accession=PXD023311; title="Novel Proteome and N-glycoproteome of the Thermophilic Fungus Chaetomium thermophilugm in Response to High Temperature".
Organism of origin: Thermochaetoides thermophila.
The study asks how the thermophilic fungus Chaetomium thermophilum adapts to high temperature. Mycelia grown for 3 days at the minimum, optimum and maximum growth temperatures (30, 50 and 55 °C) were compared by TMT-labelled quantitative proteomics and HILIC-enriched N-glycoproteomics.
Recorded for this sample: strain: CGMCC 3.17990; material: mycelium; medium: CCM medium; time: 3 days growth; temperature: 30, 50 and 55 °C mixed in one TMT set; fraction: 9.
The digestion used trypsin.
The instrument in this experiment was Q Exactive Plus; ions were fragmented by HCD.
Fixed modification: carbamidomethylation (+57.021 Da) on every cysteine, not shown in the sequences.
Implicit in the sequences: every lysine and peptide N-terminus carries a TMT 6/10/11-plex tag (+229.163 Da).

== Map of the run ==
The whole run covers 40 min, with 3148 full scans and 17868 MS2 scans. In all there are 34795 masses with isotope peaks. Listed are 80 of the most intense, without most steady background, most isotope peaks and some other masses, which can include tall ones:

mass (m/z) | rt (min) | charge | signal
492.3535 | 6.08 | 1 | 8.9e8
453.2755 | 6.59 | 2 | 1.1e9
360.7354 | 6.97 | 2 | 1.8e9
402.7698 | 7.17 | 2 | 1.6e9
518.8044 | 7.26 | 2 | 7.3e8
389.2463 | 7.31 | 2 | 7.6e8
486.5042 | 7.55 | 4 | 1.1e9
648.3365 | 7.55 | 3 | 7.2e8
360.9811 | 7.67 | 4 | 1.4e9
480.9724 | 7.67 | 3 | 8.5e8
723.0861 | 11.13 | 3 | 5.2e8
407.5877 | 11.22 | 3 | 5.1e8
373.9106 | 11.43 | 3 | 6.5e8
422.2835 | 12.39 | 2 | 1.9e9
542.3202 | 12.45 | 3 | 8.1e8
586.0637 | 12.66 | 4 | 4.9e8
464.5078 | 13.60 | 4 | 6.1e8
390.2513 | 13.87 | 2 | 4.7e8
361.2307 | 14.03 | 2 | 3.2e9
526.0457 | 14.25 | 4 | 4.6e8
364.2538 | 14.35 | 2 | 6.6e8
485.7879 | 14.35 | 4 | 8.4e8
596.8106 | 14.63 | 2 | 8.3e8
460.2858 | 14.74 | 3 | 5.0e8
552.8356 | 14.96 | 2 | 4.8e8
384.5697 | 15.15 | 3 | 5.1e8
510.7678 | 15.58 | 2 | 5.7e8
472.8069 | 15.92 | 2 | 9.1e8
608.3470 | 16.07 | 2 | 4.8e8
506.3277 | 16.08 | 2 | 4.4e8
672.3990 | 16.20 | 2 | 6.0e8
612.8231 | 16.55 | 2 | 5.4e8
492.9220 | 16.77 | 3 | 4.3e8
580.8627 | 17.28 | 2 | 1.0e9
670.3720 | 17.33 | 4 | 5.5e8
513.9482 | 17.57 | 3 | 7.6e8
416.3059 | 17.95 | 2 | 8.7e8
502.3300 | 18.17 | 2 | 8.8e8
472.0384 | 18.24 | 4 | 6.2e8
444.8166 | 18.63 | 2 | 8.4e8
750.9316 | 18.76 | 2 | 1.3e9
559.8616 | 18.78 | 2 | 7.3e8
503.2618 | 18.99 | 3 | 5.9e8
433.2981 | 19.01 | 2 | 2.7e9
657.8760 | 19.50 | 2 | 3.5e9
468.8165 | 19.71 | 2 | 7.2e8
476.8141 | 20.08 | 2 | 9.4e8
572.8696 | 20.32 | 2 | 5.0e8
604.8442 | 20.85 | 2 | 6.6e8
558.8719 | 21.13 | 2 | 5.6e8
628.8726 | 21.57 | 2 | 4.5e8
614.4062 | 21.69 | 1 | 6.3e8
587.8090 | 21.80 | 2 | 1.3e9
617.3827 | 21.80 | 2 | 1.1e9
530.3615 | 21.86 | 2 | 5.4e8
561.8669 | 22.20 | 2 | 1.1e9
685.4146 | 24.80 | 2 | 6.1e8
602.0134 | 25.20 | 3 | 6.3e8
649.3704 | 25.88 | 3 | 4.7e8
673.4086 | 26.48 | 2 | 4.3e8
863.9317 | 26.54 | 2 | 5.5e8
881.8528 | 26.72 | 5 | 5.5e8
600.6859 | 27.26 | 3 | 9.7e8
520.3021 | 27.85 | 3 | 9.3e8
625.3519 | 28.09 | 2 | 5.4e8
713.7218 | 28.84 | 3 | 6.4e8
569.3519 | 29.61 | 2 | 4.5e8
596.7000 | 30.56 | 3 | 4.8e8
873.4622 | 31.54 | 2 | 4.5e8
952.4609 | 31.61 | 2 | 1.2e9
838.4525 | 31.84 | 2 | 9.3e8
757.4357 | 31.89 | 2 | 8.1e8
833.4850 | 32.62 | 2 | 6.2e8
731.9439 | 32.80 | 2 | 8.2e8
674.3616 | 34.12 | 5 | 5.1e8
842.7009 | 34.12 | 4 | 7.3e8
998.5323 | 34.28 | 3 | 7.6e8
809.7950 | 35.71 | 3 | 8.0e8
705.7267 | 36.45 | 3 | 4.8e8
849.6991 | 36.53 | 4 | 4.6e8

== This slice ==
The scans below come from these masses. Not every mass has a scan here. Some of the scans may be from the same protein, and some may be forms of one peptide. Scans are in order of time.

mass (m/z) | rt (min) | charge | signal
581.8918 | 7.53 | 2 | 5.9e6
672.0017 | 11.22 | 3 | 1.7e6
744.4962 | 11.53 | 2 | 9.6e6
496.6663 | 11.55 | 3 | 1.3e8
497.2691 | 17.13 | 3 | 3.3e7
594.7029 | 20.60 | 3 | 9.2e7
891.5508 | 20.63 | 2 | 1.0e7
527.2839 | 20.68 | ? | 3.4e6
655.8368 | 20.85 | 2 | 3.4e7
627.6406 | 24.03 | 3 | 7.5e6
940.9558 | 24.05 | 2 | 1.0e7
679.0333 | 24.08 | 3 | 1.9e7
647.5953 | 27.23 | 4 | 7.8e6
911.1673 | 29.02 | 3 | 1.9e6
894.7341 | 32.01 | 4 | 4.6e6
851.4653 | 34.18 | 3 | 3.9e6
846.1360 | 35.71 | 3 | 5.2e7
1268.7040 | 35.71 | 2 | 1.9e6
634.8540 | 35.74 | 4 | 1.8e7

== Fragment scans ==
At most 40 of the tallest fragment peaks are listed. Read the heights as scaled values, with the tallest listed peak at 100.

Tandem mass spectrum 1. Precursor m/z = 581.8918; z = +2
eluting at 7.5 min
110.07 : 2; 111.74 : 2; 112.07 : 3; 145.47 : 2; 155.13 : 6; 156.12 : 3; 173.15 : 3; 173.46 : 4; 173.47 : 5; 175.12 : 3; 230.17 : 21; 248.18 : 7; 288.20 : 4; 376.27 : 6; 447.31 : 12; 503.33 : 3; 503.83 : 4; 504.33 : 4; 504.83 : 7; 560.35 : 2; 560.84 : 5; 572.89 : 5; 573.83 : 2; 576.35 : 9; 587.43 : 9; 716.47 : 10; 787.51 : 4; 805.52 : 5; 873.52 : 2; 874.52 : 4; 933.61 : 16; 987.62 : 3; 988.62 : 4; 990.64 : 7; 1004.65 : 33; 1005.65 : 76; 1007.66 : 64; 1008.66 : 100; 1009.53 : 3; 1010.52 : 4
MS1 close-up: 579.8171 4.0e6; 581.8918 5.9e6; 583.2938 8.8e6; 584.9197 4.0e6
Assignments: no ion series assigned
Rank 1: no confident match

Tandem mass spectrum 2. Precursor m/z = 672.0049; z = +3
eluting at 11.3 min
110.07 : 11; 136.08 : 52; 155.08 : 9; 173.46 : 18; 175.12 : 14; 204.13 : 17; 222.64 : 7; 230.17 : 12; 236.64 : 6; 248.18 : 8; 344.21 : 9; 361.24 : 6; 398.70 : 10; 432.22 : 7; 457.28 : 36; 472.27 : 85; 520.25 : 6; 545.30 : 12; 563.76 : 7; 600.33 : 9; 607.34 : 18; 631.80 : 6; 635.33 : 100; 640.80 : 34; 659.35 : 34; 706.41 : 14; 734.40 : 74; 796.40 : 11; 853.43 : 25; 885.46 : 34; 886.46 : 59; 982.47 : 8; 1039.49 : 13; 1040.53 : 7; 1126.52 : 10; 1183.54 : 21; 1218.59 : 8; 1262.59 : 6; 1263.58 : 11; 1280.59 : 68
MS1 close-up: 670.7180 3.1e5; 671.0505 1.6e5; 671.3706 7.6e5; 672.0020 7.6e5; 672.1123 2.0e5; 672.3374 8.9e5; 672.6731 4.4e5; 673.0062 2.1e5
Assignments: imm(H) = 110.07 | imm(Y) = 136.08 | internal PG = 155.08 | y1 = 175.12 | intact tag = 230.17 | b1 = 344.21 | y6 2+ = 398.70 | y3 = 432.22 | b2 = 472.27 | y9 2+ = 520.25 | y4 = 545.30 | y10 2+ = 563.76 | a3 = 607.34 | y12-H2O 2+ = 631.80 | b3 = 635.33 | y12 2+ = 640.80 | y5 = 659.35 | a4 = 706.41 | b4 = 734.40 | y6 = 796.40 | y7 = 853.43 | y8 = 982.47 | y9 = 1039.49 | y10 = 1126.52 | y11 = 1183.54 | b10 = 1218.59 | y12-H2O = 1262.59 | y12-NH3 = 1263.58 | y12 = 1280.59
Rank 1: NQYVPGSGEGHNLQER
Assignment confidence: confident, 99%
Alternative assignments: none

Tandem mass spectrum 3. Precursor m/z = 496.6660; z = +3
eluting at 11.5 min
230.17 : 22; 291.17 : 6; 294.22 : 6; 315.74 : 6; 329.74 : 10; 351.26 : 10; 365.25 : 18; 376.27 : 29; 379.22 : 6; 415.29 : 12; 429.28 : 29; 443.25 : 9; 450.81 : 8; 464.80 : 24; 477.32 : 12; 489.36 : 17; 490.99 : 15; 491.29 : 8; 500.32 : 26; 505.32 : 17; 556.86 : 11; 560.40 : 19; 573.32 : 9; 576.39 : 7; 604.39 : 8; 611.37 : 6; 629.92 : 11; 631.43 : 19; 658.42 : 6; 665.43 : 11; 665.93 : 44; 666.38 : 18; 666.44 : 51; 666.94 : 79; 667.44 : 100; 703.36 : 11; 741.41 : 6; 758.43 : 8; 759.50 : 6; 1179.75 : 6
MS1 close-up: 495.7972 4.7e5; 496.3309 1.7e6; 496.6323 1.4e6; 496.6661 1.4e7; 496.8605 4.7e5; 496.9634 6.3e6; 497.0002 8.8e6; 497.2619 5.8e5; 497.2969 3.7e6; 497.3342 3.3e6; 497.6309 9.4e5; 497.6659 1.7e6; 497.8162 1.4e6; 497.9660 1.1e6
Assignments: intact tag = 230.17 | b1 2+ = 294.22 | b2 2+ = 329.74 | b3 2+ = 365.25 | y1 = 376.27 | b4 2+ = 429.28 | b5 2+ = 464.80 | y2 = 489.36 | precursor-NH3 3+ = 490.99 | b6 2+ = 500.32 | b7 2+ = 556.86 | y3 = 560.40 | y4 = 631.43
Rank 1: KAAQAALK
Assignment confidence: confident, 99%
Alternative assignments: none

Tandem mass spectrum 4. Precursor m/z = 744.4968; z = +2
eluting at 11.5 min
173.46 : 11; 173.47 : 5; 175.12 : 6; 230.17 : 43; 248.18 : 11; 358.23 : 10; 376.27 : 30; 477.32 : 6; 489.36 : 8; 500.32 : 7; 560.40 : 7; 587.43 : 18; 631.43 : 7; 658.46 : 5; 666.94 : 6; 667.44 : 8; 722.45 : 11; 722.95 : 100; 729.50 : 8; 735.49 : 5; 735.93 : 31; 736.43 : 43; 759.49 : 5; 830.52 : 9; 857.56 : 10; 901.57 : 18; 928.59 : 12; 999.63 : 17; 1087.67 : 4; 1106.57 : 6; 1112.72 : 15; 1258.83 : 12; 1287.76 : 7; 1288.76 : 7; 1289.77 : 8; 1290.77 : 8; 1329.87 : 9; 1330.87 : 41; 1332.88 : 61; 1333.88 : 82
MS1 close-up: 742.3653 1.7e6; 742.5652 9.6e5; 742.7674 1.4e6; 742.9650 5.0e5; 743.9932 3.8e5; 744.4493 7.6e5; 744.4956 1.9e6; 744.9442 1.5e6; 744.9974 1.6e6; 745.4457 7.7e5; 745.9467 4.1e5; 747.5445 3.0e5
Same neutral mass as scan 3, at another charge and at about the same time. Shared peaks include scan 3's b6 2+, y1, y2, y3 and y4.
Assignments: intact tag = 230.17 | y1 = 376.27 | y2 = 489.36 | b6 2+ = 500.32 | y3 = 560.40 | b1 = 587.43 | y4 = 631.43 | b2 = 658.46 | b3 = 729.50 | precursor-H2O 2+ = 735.49 | y5 = 759.49 | y6 = 830.52 | b4 = 857.56 | y7 = 901.57 | b5 = 928.59 | b6 = 999.63 | b7 = 1112.72
Rank 1: KAAQAALK
Assignment confidence: confident, 99%
Alternative assignments: none

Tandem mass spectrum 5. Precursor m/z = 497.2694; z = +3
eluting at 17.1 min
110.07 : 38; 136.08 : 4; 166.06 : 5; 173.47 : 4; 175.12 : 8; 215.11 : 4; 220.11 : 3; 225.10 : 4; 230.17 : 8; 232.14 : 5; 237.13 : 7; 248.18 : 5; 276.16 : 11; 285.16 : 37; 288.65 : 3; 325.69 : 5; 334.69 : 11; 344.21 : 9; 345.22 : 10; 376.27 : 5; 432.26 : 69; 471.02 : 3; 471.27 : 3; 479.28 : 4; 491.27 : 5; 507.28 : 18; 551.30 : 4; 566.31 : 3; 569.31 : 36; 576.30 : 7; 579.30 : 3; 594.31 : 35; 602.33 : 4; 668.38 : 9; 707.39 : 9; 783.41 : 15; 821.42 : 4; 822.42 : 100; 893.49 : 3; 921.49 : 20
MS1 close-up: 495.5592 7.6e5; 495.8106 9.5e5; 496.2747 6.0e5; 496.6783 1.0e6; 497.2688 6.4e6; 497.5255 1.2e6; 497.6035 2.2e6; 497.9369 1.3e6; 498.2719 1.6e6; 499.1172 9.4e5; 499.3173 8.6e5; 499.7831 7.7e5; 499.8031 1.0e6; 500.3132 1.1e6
Assignments: imm(H) = 110.07 | imm(Y) = 136.08 | y1 = 175.12 | y2-NH3 = 215.11 | internal HS = 225.10 | intact tag = 230.17 | y2 = 232.14 | internal VH = 237.13 | y5-H2O 2+ = 276.16 | y5 2+ = 285.16 | y6-H2O 2+ = 325.69 | y6 2+ = 334.69 | b1 = 344.21 | y3 = 345.22 | y4 = 432.26 | a2 = 479.28 | precursor-H2O 3+ = 491.27 | b2 = 507.28 | y5-H2O = 551.30 | a3 = 566.31 | y5 = 569.31 | b3-H2O = 576.30 | b3 = 594.31 | y6 = 668.38 | b4 = 707.39 | y7 = 783.41 | b5 = 822.42 | a6 = 893.49 | b6 = 921.49
Rank 1: NYSIDVHSIGR
Assignment confidence: confident, 99%
Alternative assignments: none

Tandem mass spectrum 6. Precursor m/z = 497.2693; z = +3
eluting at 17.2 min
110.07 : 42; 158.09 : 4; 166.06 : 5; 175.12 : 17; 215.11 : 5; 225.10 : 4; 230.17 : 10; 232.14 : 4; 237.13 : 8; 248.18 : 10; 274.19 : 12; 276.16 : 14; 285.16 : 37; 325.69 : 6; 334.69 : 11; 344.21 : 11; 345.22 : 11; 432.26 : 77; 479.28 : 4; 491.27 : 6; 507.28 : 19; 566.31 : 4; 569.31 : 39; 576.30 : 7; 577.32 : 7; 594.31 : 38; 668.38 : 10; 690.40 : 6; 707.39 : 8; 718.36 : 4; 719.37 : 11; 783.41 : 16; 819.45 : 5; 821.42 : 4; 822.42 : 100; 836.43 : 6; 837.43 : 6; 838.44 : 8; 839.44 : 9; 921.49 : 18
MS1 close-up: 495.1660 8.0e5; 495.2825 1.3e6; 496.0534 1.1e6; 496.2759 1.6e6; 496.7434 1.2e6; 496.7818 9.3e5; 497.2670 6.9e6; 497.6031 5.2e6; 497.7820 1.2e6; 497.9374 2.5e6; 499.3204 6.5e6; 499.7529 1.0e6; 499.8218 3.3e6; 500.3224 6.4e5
The same precursor as scan 5 and at about the same time. The peaks in common include that scan's y2, y3, y4, y5, y5 2+, y6, y6 2+ and y7.
Assignments: imm(H) = 110.07 | y1-NH3 = 158.09 | y1 = 175.12 | y2-NH3 = 215.11 | internal HS = 225.10 | intact tag = 230.17 | y2 = 232.14 | internal VH = 237.13 | y5-H2O 2+ = 276.16 | y5 2+ = 285.16 | y6-H2O 2+ = 325.69 | y6 2+ = 334.69 | b1 = 344.21 | y3 = 345.22 | y4 = 432.26 | a2 = 479.28 | precursor-H2O 3+ = 491.27 | b2 = 507.28 | a3 = 566.31 | y5 = 569.31 | b3-H2O = 576.30 | b3 = 594.31 | y6 = 668.38 | b4 = 707.39 | y7 = 783.41 | b5 = 822.42 | b6 = 921.49
Rank 1: NYSIDVHSIGR
Assignment confidence: confident, 99%
Alternative assignments: none

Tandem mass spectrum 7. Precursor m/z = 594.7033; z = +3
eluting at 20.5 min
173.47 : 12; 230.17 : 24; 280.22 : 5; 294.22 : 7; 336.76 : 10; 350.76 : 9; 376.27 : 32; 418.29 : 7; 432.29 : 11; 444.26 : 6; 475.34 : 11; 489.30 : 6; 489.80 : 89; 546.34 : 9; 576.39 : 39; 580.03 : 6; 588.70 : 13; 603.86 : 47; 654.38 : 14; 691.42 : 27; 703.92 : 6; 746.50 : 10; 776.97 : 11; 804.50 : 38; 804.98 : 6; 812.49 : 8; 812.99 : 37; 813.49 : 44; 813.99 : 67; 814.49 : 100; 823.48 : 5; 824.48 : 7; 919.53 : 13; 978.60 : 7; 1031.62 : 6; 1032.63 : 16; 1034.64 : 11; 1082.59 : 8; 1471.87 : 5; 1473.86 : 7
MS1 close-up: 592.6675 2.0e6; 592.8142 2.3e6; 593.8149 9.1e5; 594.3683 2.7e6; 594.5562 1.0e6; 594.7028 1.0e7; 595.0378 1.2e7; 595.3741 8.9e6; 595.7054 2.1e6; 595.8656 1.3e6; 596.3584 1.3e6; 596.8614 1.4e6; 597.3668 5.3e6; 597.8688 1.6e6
Assignments: intact tag = 230.17 | b1 2+ = 294.22 | b2 2+ = 350.76 | y1 = 376.27 | b3 2+ = 432.29 | y2 = 475.34 | b4 2+ = 489.80 | b5 2+ = 546.34 | y3 = 576.39 | precursor-H2O 3+ = 588.70 | b6 2+ = 603.86 | b7 2+ = 654.38 | y4 = 691.42 | b8 2+ = 703.92 | y5 = 804.50 | y6 = 919.53 | b4 = 978.60 | y7 = 1082.59
Rank 1: KLYDIDTVK
Assignment confidence: confident, 99%
Alternative assignments: none

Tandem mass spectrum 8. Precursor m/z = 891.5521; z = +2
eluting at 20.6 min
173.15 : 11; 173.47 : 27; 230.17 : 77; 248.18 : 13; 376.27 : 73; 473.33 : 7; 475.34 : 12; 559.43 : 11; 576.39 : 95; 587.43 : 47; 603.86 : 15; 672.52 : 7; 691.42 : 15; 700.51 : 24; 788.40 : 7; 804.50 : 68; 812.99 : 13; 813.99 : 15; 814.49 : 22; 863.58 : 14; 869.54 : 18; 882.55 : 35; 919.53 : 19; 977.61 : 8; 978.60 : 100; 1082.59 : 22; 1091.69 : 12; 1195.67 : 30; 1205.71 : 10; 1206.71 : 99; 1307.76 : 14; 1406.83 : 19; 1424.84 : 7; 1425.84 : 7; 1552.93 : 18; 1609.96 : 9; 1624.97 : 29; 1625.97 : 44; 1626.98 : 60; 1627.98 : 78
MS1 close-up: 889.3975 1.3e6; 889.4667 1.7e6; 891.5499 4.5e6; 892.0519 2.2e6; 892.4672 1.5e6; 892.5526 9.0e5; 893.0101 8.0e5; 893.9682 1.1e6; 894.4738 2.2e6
Same neutral mass as scan 7, at another charge and at about the same time. Recurring here: that scan's b6 2+, y1, y2, y3, y4, y5, y6 and y7.
Assignments: intact tag = 230.17 | y1 = 376.27 | y2 = 475.34 | a1 = 559.43 | y3 = 576.39 | b1 = 587.43 | b6 2+ = 603.86 | a2 = 672.52 | y4 = 691.42 | b2 = 700.51 | y5 = 804.50 | b3 = 863.58 | precursor-H2O 2+ = 882.55 | y6 = 919.53 | b4 = 978.60 | y7 = 1082.59 | b5 = 1091.69 | y8 = 1195.67 | b6 = 1206.71 | b7 = 1307.76 | b8 = 1406.83
Rank 1: KLYDIDTVK
Assignment confidence: confident, 99%
Alternative assignments: none

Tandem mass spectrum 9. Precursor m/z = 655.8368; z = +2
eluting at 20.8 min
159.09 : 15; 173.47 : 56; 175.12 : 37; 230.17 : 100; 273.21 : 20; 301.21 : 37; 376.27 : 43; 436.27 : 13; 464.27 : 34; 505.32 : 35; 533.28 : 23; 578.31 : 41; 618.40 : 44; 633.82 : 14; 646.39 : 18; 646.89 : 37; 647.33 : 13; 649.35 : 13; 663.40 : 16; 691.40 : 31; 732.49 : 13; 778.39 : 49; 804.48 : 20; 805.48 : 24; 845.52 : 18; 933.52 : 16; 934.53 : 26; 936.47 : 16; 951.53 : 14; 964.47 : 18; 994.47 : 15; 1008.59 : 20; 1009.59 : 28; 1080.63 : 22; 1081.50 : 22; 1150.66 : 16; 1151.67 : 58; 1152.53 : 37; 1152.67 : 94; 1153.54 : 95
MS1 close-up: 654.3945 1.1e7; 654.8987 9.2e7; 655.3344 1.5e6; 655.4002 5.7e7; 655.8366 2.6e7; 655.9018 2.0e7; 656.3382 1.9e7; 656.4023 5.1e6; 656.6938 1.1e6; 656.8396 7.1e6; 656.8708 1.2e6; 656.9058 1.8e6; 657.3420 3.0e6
Assignments: imm(W) = 159.09 | y1 = 175.12 | intact tag = 230.17 | a2 = 436.27 | b2 = 464.27 | y4 = 533.28 | b4 = 649.35 | b5 = 778.39 | b6 = 964.47 | y8 = 994.47
Rank 1: SFANEWTAR
Assignment confidence: confident, 98%
Alternative assignments: none
Further peaks fit a co-eluting peptide: AYNIIEK, 2+, precursor 654.90. Ions: y1 = 376.27 | y2 = 505.32 | b3 = 578.31 | y3 = 618.40 | b4 = 691.40 | b5 = 804.48 | y5 = 845.52 | b6 = 933.52 | y6 = 1008.59

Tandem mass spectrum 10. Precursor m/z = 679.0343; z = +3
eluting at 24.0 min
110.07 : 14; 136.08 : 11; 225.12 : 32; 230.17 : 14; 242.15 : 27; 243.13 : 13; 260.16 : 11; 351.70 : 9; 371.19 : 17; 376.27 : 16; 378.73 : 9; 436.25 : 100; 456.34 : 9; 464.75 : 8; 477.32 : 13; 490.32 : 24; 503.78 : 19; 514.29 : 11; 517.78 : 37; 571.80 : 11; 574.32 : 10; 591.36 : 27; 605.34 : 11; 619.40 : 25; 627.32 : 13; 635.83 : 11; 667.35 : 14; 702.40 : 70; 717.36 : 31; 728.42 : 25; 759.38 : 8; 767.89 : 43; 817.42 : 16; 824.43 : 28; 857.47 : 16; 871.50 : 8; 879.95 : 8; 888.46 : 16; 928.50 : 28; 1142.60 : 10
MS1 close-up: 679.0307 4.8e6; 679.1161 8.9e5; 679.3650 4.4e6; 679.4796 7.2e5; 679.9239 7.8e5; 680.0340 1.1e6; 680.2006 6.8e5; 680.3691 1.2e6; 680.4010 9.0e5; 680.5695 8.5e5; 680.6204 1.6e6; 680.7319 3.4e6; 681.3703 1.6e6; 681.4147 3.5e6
Assignments: imm(H) = 110.07 | imm(Y) = 136.08 | intact tag = 230.17 | y4 2+ = 351.70 | y1 = 376.27 | b4 2+ = 378.73 | b5 2+ = 436.25 | b2 = 456.34 | y2 = 490.32 | b6 2+ = 517.78 | b7 2+ = 574.32 | y3 = 605.34 | b3 = 619.40 | b9 2+ = 667.35 | y4 = 702.40 | y5 = 817.42 | y6 = 888.46
Rank 1: LLYHDYLADPDNK
Assignment confidence: confident, 99%
Alternative assignments: none

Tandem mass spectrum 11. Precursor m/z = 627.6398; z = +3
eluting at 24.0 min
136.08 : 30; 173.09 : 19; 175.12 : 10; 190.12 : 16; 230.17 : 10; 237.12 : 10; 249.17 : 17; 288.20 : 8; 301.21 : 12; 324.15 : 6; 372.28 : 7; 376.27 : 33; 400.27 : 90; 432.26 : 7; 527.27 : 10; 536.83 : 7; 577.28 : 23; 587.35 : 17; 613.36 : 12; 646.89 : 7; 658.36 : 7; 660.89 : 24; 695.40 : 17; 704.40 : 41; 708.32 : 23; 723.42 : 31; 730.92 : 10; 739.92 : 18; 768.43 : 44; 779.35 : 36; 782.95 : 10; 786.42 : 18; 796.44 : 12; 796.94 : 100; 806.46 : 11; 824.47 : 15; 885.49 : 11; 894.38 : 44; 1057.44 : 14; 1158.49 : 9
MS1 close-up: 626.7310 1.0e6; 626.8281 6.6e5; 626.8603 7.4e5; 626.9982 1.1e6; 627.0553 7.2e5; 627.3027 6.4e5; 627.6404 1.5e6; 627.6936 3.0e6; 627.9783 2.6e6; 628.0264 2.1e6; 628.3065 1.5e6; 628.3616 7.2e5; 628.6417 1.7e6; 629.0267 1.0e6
Assignments: imm(Y) = 136.08 | y1 = 175.12 | intact tag = 230.17 | y2 = 288.20 | b1 = 301.21 | internal PPE = 324.15 | a2 = 372.28 | b2 = 400.27 | y4 = 577.28 | y5 = 708.32 | b5 = 723.42 | y6 = 779.35 | b6-H2O = 806.46 | b6 = 824.47 | y7 = 894.38 | y8 = 1057.44 | y9 = 1158.49
Rank 1: AVPPETYDAMCELR
Assignment confidence: confident, 99%
Alternative assignments: none

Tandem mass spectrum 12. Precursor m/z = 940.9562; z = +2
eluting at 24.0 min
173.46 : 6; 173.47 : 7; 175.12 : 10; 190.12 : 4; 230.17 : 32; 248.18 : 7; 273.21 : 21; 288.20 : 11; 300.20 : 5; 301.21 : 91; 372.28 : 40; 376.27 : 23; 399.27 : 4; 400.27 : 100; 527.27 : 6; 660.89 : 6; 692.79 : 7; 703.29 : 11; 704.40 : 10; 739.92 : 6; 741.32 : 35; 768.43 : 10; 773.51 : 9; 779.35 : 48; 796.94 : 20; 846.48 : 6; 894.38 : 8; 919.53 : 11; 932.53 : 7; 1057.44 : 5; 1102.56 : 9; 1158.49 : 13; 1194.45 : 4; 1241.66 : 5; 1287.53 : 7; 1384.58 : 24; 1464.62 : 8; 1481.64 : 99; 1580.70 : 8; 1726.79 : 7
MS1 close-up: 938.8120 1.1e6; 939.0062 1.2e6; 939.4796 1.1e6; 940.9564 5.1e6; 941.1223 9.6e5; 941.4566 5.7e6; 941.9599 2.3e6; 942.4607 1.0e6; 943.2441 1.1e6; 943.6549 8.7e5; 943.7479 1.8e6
The same neutral mass as scan 11, at another charge and at about the same time. Shared peaks include that scan's b1, b2, y1, y2, y6, y7, y8 and y9.
Assignments: y1 = 175.12 | intact tag = 230.17 | a1 = 273.21 | y2 = 288.20 | b1 = 301.21 | a2 = 372.28 | b2 = 400.27 | y11 2+ = 692.79 | internal PPETYD = 703.29 | y12 2+ = 741.32 | y6 = 779.35 | y7 = 894.38 | y8 = 1057.44 | b8 = 1102.56 | y9 = 1158.49 | y10 = 1287.53 | y11 = 1384.58 | y12-NH3 = 1464.62 | y12 = 1481.64 | y13 = 1580.70
Rank 1: AVPPETYDAMCELR
Assignment confidence: confident, 99%
Alternative assignments: none

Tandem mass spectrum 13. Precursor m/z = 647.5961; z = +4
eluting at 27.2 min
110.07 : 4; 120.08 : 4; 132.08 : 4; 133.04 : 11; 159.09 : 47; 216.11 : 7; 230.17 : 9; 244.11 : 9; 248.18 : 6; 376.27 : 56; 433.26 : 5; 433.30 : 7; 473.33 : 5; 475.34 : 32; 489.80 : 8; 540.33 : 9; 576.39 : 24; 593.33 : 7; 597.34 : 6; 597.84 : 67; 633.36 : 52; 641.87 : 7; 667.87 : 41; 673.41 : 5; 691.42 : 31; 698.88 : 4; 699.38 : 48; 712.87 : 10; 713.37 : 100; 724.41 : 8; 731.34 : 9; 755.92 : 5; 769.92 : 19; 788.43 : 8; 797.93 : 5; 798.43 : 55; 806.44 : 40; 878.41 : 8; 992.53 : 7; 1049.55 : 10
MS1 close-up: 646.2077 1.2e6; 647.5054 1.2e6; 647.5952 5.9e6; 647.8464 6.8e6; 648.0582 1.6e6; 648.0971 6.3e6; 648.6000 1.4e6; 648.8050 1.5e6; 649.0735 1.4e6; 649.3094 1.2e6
Assignments: no ion series assigned
Rank 1: unidentified

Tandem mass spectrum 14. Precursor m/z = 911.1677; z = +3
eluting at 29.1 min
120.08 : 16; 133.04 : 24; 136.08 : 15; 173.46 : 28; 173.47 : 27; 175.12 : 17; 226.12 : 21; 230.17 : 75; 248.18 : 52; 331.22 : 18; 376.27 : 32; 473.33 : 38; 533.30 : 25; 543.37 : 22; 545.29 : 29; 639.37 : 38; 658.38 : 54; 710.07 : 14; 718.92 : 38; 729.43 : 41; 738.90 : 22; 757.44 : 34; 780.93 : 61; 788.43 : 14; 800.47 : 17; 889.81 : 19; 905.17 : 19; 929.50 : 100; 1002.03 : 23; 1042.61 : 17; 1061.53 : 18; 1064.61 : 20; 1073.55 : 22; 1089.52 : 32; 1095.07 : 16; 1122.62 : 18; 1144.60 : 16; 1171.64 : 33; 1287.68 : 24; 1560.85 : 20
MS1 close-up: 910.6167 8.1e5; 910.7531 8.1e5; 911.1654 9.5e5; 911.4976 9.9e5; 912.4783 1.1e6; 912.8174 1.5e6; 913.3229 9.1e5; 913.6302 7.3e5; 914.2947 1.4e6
Assignments: imm(F) = 120.08 | y1 = 175.12 | intact tag = 230.17 | b1 = 331.22 | b3 = 543.37 | y8 2+ = 639.37 | b5 = 729.43 | y11 2+ = 780.93 | b6 = 800.47 | precursor-H2O 3+ = 905.17 | y15 2+ = 1002.03 | y17 2+ = 1095.07 | y18 2+ = 1144.60 | b9 = 1171.64 | y11 = 1560.85
Rank 1: TIVADAEIEPADIIEKENFR
Assignment confidence: confident, 99%
Alternative assignments: none

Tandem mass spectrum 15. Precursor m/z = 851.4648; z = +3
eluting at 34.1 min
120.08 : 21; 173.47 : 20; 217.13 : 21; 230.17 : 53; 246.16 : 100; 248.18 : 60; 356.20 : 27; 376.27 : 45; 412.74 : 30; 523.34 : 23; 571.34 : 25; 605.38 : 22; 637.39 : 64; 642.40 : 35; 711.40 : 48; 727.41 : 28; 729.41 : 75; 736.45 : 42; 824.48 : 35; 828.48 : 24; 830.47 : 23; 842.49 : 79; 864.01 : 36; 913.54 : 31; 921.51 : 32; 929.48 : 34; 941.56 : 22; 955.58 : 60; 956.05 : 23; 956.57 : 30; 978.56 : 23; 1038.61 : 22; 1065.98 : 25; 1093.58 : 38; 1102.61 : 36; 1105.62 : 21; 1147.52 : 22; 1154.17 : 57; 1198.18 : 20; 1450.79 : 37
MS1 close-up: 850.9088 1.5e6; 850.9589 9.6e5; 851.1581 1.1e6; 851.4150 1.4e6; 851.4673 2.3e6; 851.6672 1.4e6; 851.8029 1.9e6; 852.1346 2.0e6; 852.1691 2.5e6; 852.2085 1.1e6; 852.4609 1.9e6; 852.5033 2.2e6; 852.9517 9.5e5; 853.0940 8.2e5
Assignments: imm(F) = 120.08 | intact tag = 230.17 | y1 = 376.27 | y2 = 523.34 | b5 = 571.34 | y3 = 637.39 | b7-H2O = 711.40 | b7 = 729.41 | y4 = 736.45 | b8-H2O = 824.48 | b8 = 842.49 | b9 = 955.58 | y6 = 978.56 | b10-CH4SO = 1038.61 | y7 = 1093.58 | b10 = 1102.61 | y10 = 1450.79
Rank 1: AAGAAASLIM[Oxidation]PFLDNQVNFK
Assignment confidence: confident, 99%
Alternative assignments: none

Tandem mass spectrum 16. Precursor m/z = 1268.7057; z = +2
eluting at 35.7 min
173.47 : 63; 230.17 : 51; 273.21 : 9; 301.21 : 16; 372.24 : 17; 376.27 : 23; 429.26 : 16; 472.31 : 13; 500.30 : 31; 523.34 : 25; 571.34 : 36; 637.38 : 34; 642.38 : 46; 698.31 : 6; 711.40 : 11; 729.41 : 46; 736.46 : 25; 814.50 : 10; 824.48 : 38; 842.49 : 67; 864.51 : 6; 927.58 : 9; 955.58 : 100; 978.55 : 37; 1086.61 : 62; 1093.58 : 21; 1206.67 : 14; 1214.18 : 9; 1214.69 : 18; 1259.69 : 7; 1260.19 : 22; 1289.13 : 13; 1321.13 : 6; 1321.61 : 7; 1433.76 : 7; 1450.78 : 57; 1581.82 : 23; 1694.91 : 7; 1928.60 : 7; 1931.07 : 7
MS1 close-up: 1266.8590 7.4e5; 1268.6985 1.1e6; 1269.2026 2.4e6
Compared with scan 15, this peptide measures about 15.98 Da lighter. Shared peaks include scan 15's b9, y1, y2, y3, y4, y6, y7 and y10. Moved by the same mass: that scan's b10 to 1086.61.
Assignments: intact tag = 230.17 | a1 = 273.21 | b1 = 301.21 | b2 = 372.24 | y1 = 376.27 | b3 = 429.26 | a4 = 472.31 | b4 = 500.30 | y2 = 523.34 | b5 = 571.34 | y3 = 637.38 | b6 = 642.38 | b7-H2O = 711.40 | b7 = 729.41 | y4 = 736.46 | a8 = 814.50 | b8-H2O = 824.48 | b8 = 842.49 | y5 = 864.51 | a9 = 927.58 | b9 = 955.58 | y6 = 978.55 | b10 = 1086.61 | y7 = 1093.58 | y8 = 1206.67 | precursor-H2O 2+ = 1259.69 | precursor-NH3 2+ = 1260.19 | y10-NH3 = 1433.76 | y10 = 1450.78 | y11 = 1581.82 | y12 = 1694.91
Rank 1: AAGAAASLIMPFLDNQVNFK
Assignment confidence: confident, 99%
Alternative assignments: none

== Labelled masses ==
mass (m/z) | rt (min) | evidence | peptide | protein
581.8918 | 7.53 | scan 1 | no label | -
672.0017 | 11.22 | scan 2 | NQYVPGSGEGHNLQER | Putative proteasome protein (G0S0J7)
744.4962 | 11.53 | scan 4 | KAAQAALK | 60S ribosomal protein L25-like protein (G0S507)
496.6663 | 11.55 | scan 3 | KAAQAALK | 60S ribosomal protein L25-like protein (G0S507)
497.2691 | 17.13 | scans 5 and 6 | NYSIDVHSIGR | Hydroxymethylglutaryl-CoA synthase (G0S8X1)
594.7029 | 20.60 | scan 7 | KLYDIDTVK | 60S ribosomal protein L25-like protein (G0S507)
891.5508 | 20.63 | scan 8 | KLYDIDTVK | 60S ribosomal protein L25-like protein (G0S507)
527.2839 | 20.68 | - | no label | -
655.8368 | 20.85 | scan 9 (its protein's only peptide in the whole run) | SFANEWTAR | 2-deoxy-D-gluconate 3-dehydrogenase-like protein (G0S0W4) (rests on one peptide)
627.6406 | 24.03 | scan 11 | AVPPETYDAMCELR | Hydroxymethylglutaryl-CoA synthase (G0S8X1)
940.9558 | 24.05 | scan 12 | AVPPETYDAMCELR | Hydroxymethylglutaryl-CoA synthase (G0S8X1)
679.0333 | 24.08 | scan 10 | LLYHDYLADPDNK | Hydroxymethylglutaryl-CoA synthase (G0S8X1)
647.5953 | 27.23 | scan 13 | no label | -
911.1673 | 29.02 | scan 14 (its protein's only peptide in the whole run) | TIVADAEIEPADIIEKENFR | PAP-associated domain-containing protein (G0S550) (rests on one peptide)
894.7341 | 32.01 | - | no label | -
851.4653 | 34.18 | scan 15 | AAGAAASLIM[Oxidation]PFLDNQVNFK | Putative proteasome protein (G0S0J7)
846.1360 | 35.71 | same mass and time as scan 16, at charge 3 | AAGAAASLIMPFLDNQVNFK | Putative proteasome protein (G0S0J7)
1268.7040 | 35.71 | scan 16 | AAGAAASLIMPFLDNQVNFK | Putative proteasome protein (G0S0J7)
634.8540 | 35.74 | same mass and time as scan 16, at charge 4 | AAGAAASLIMPFLDNQVNFK | Putative proteasome protein (G0S0J7)

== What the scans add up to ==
- Scans 2, 15 and 16: 2 peptides of Putative proteasome protein (CTHT_0010260, G0S0J7, Chaetomium thermophilum). These scans cover residues 178-213 of its 265 residues.
- Scans 3, 4, 7 and 8: 2 peptides of 60S ribosomal protein L25-like protein (CTHT_0023650, G0S507, Chaetomium thermophilum). These scans cover residues 22-29 and 114-122 of its 156 residues.
- Scans 5, 6, 10, 11 and 12: 3 peptides of Hydroxymethylglutaryl-CoA synthase (CTHT_0043740, G0S8X1, Chaetomium thermophilum). These scans cover residues 95-105, 300-312 and 430-443 of its 483 residues.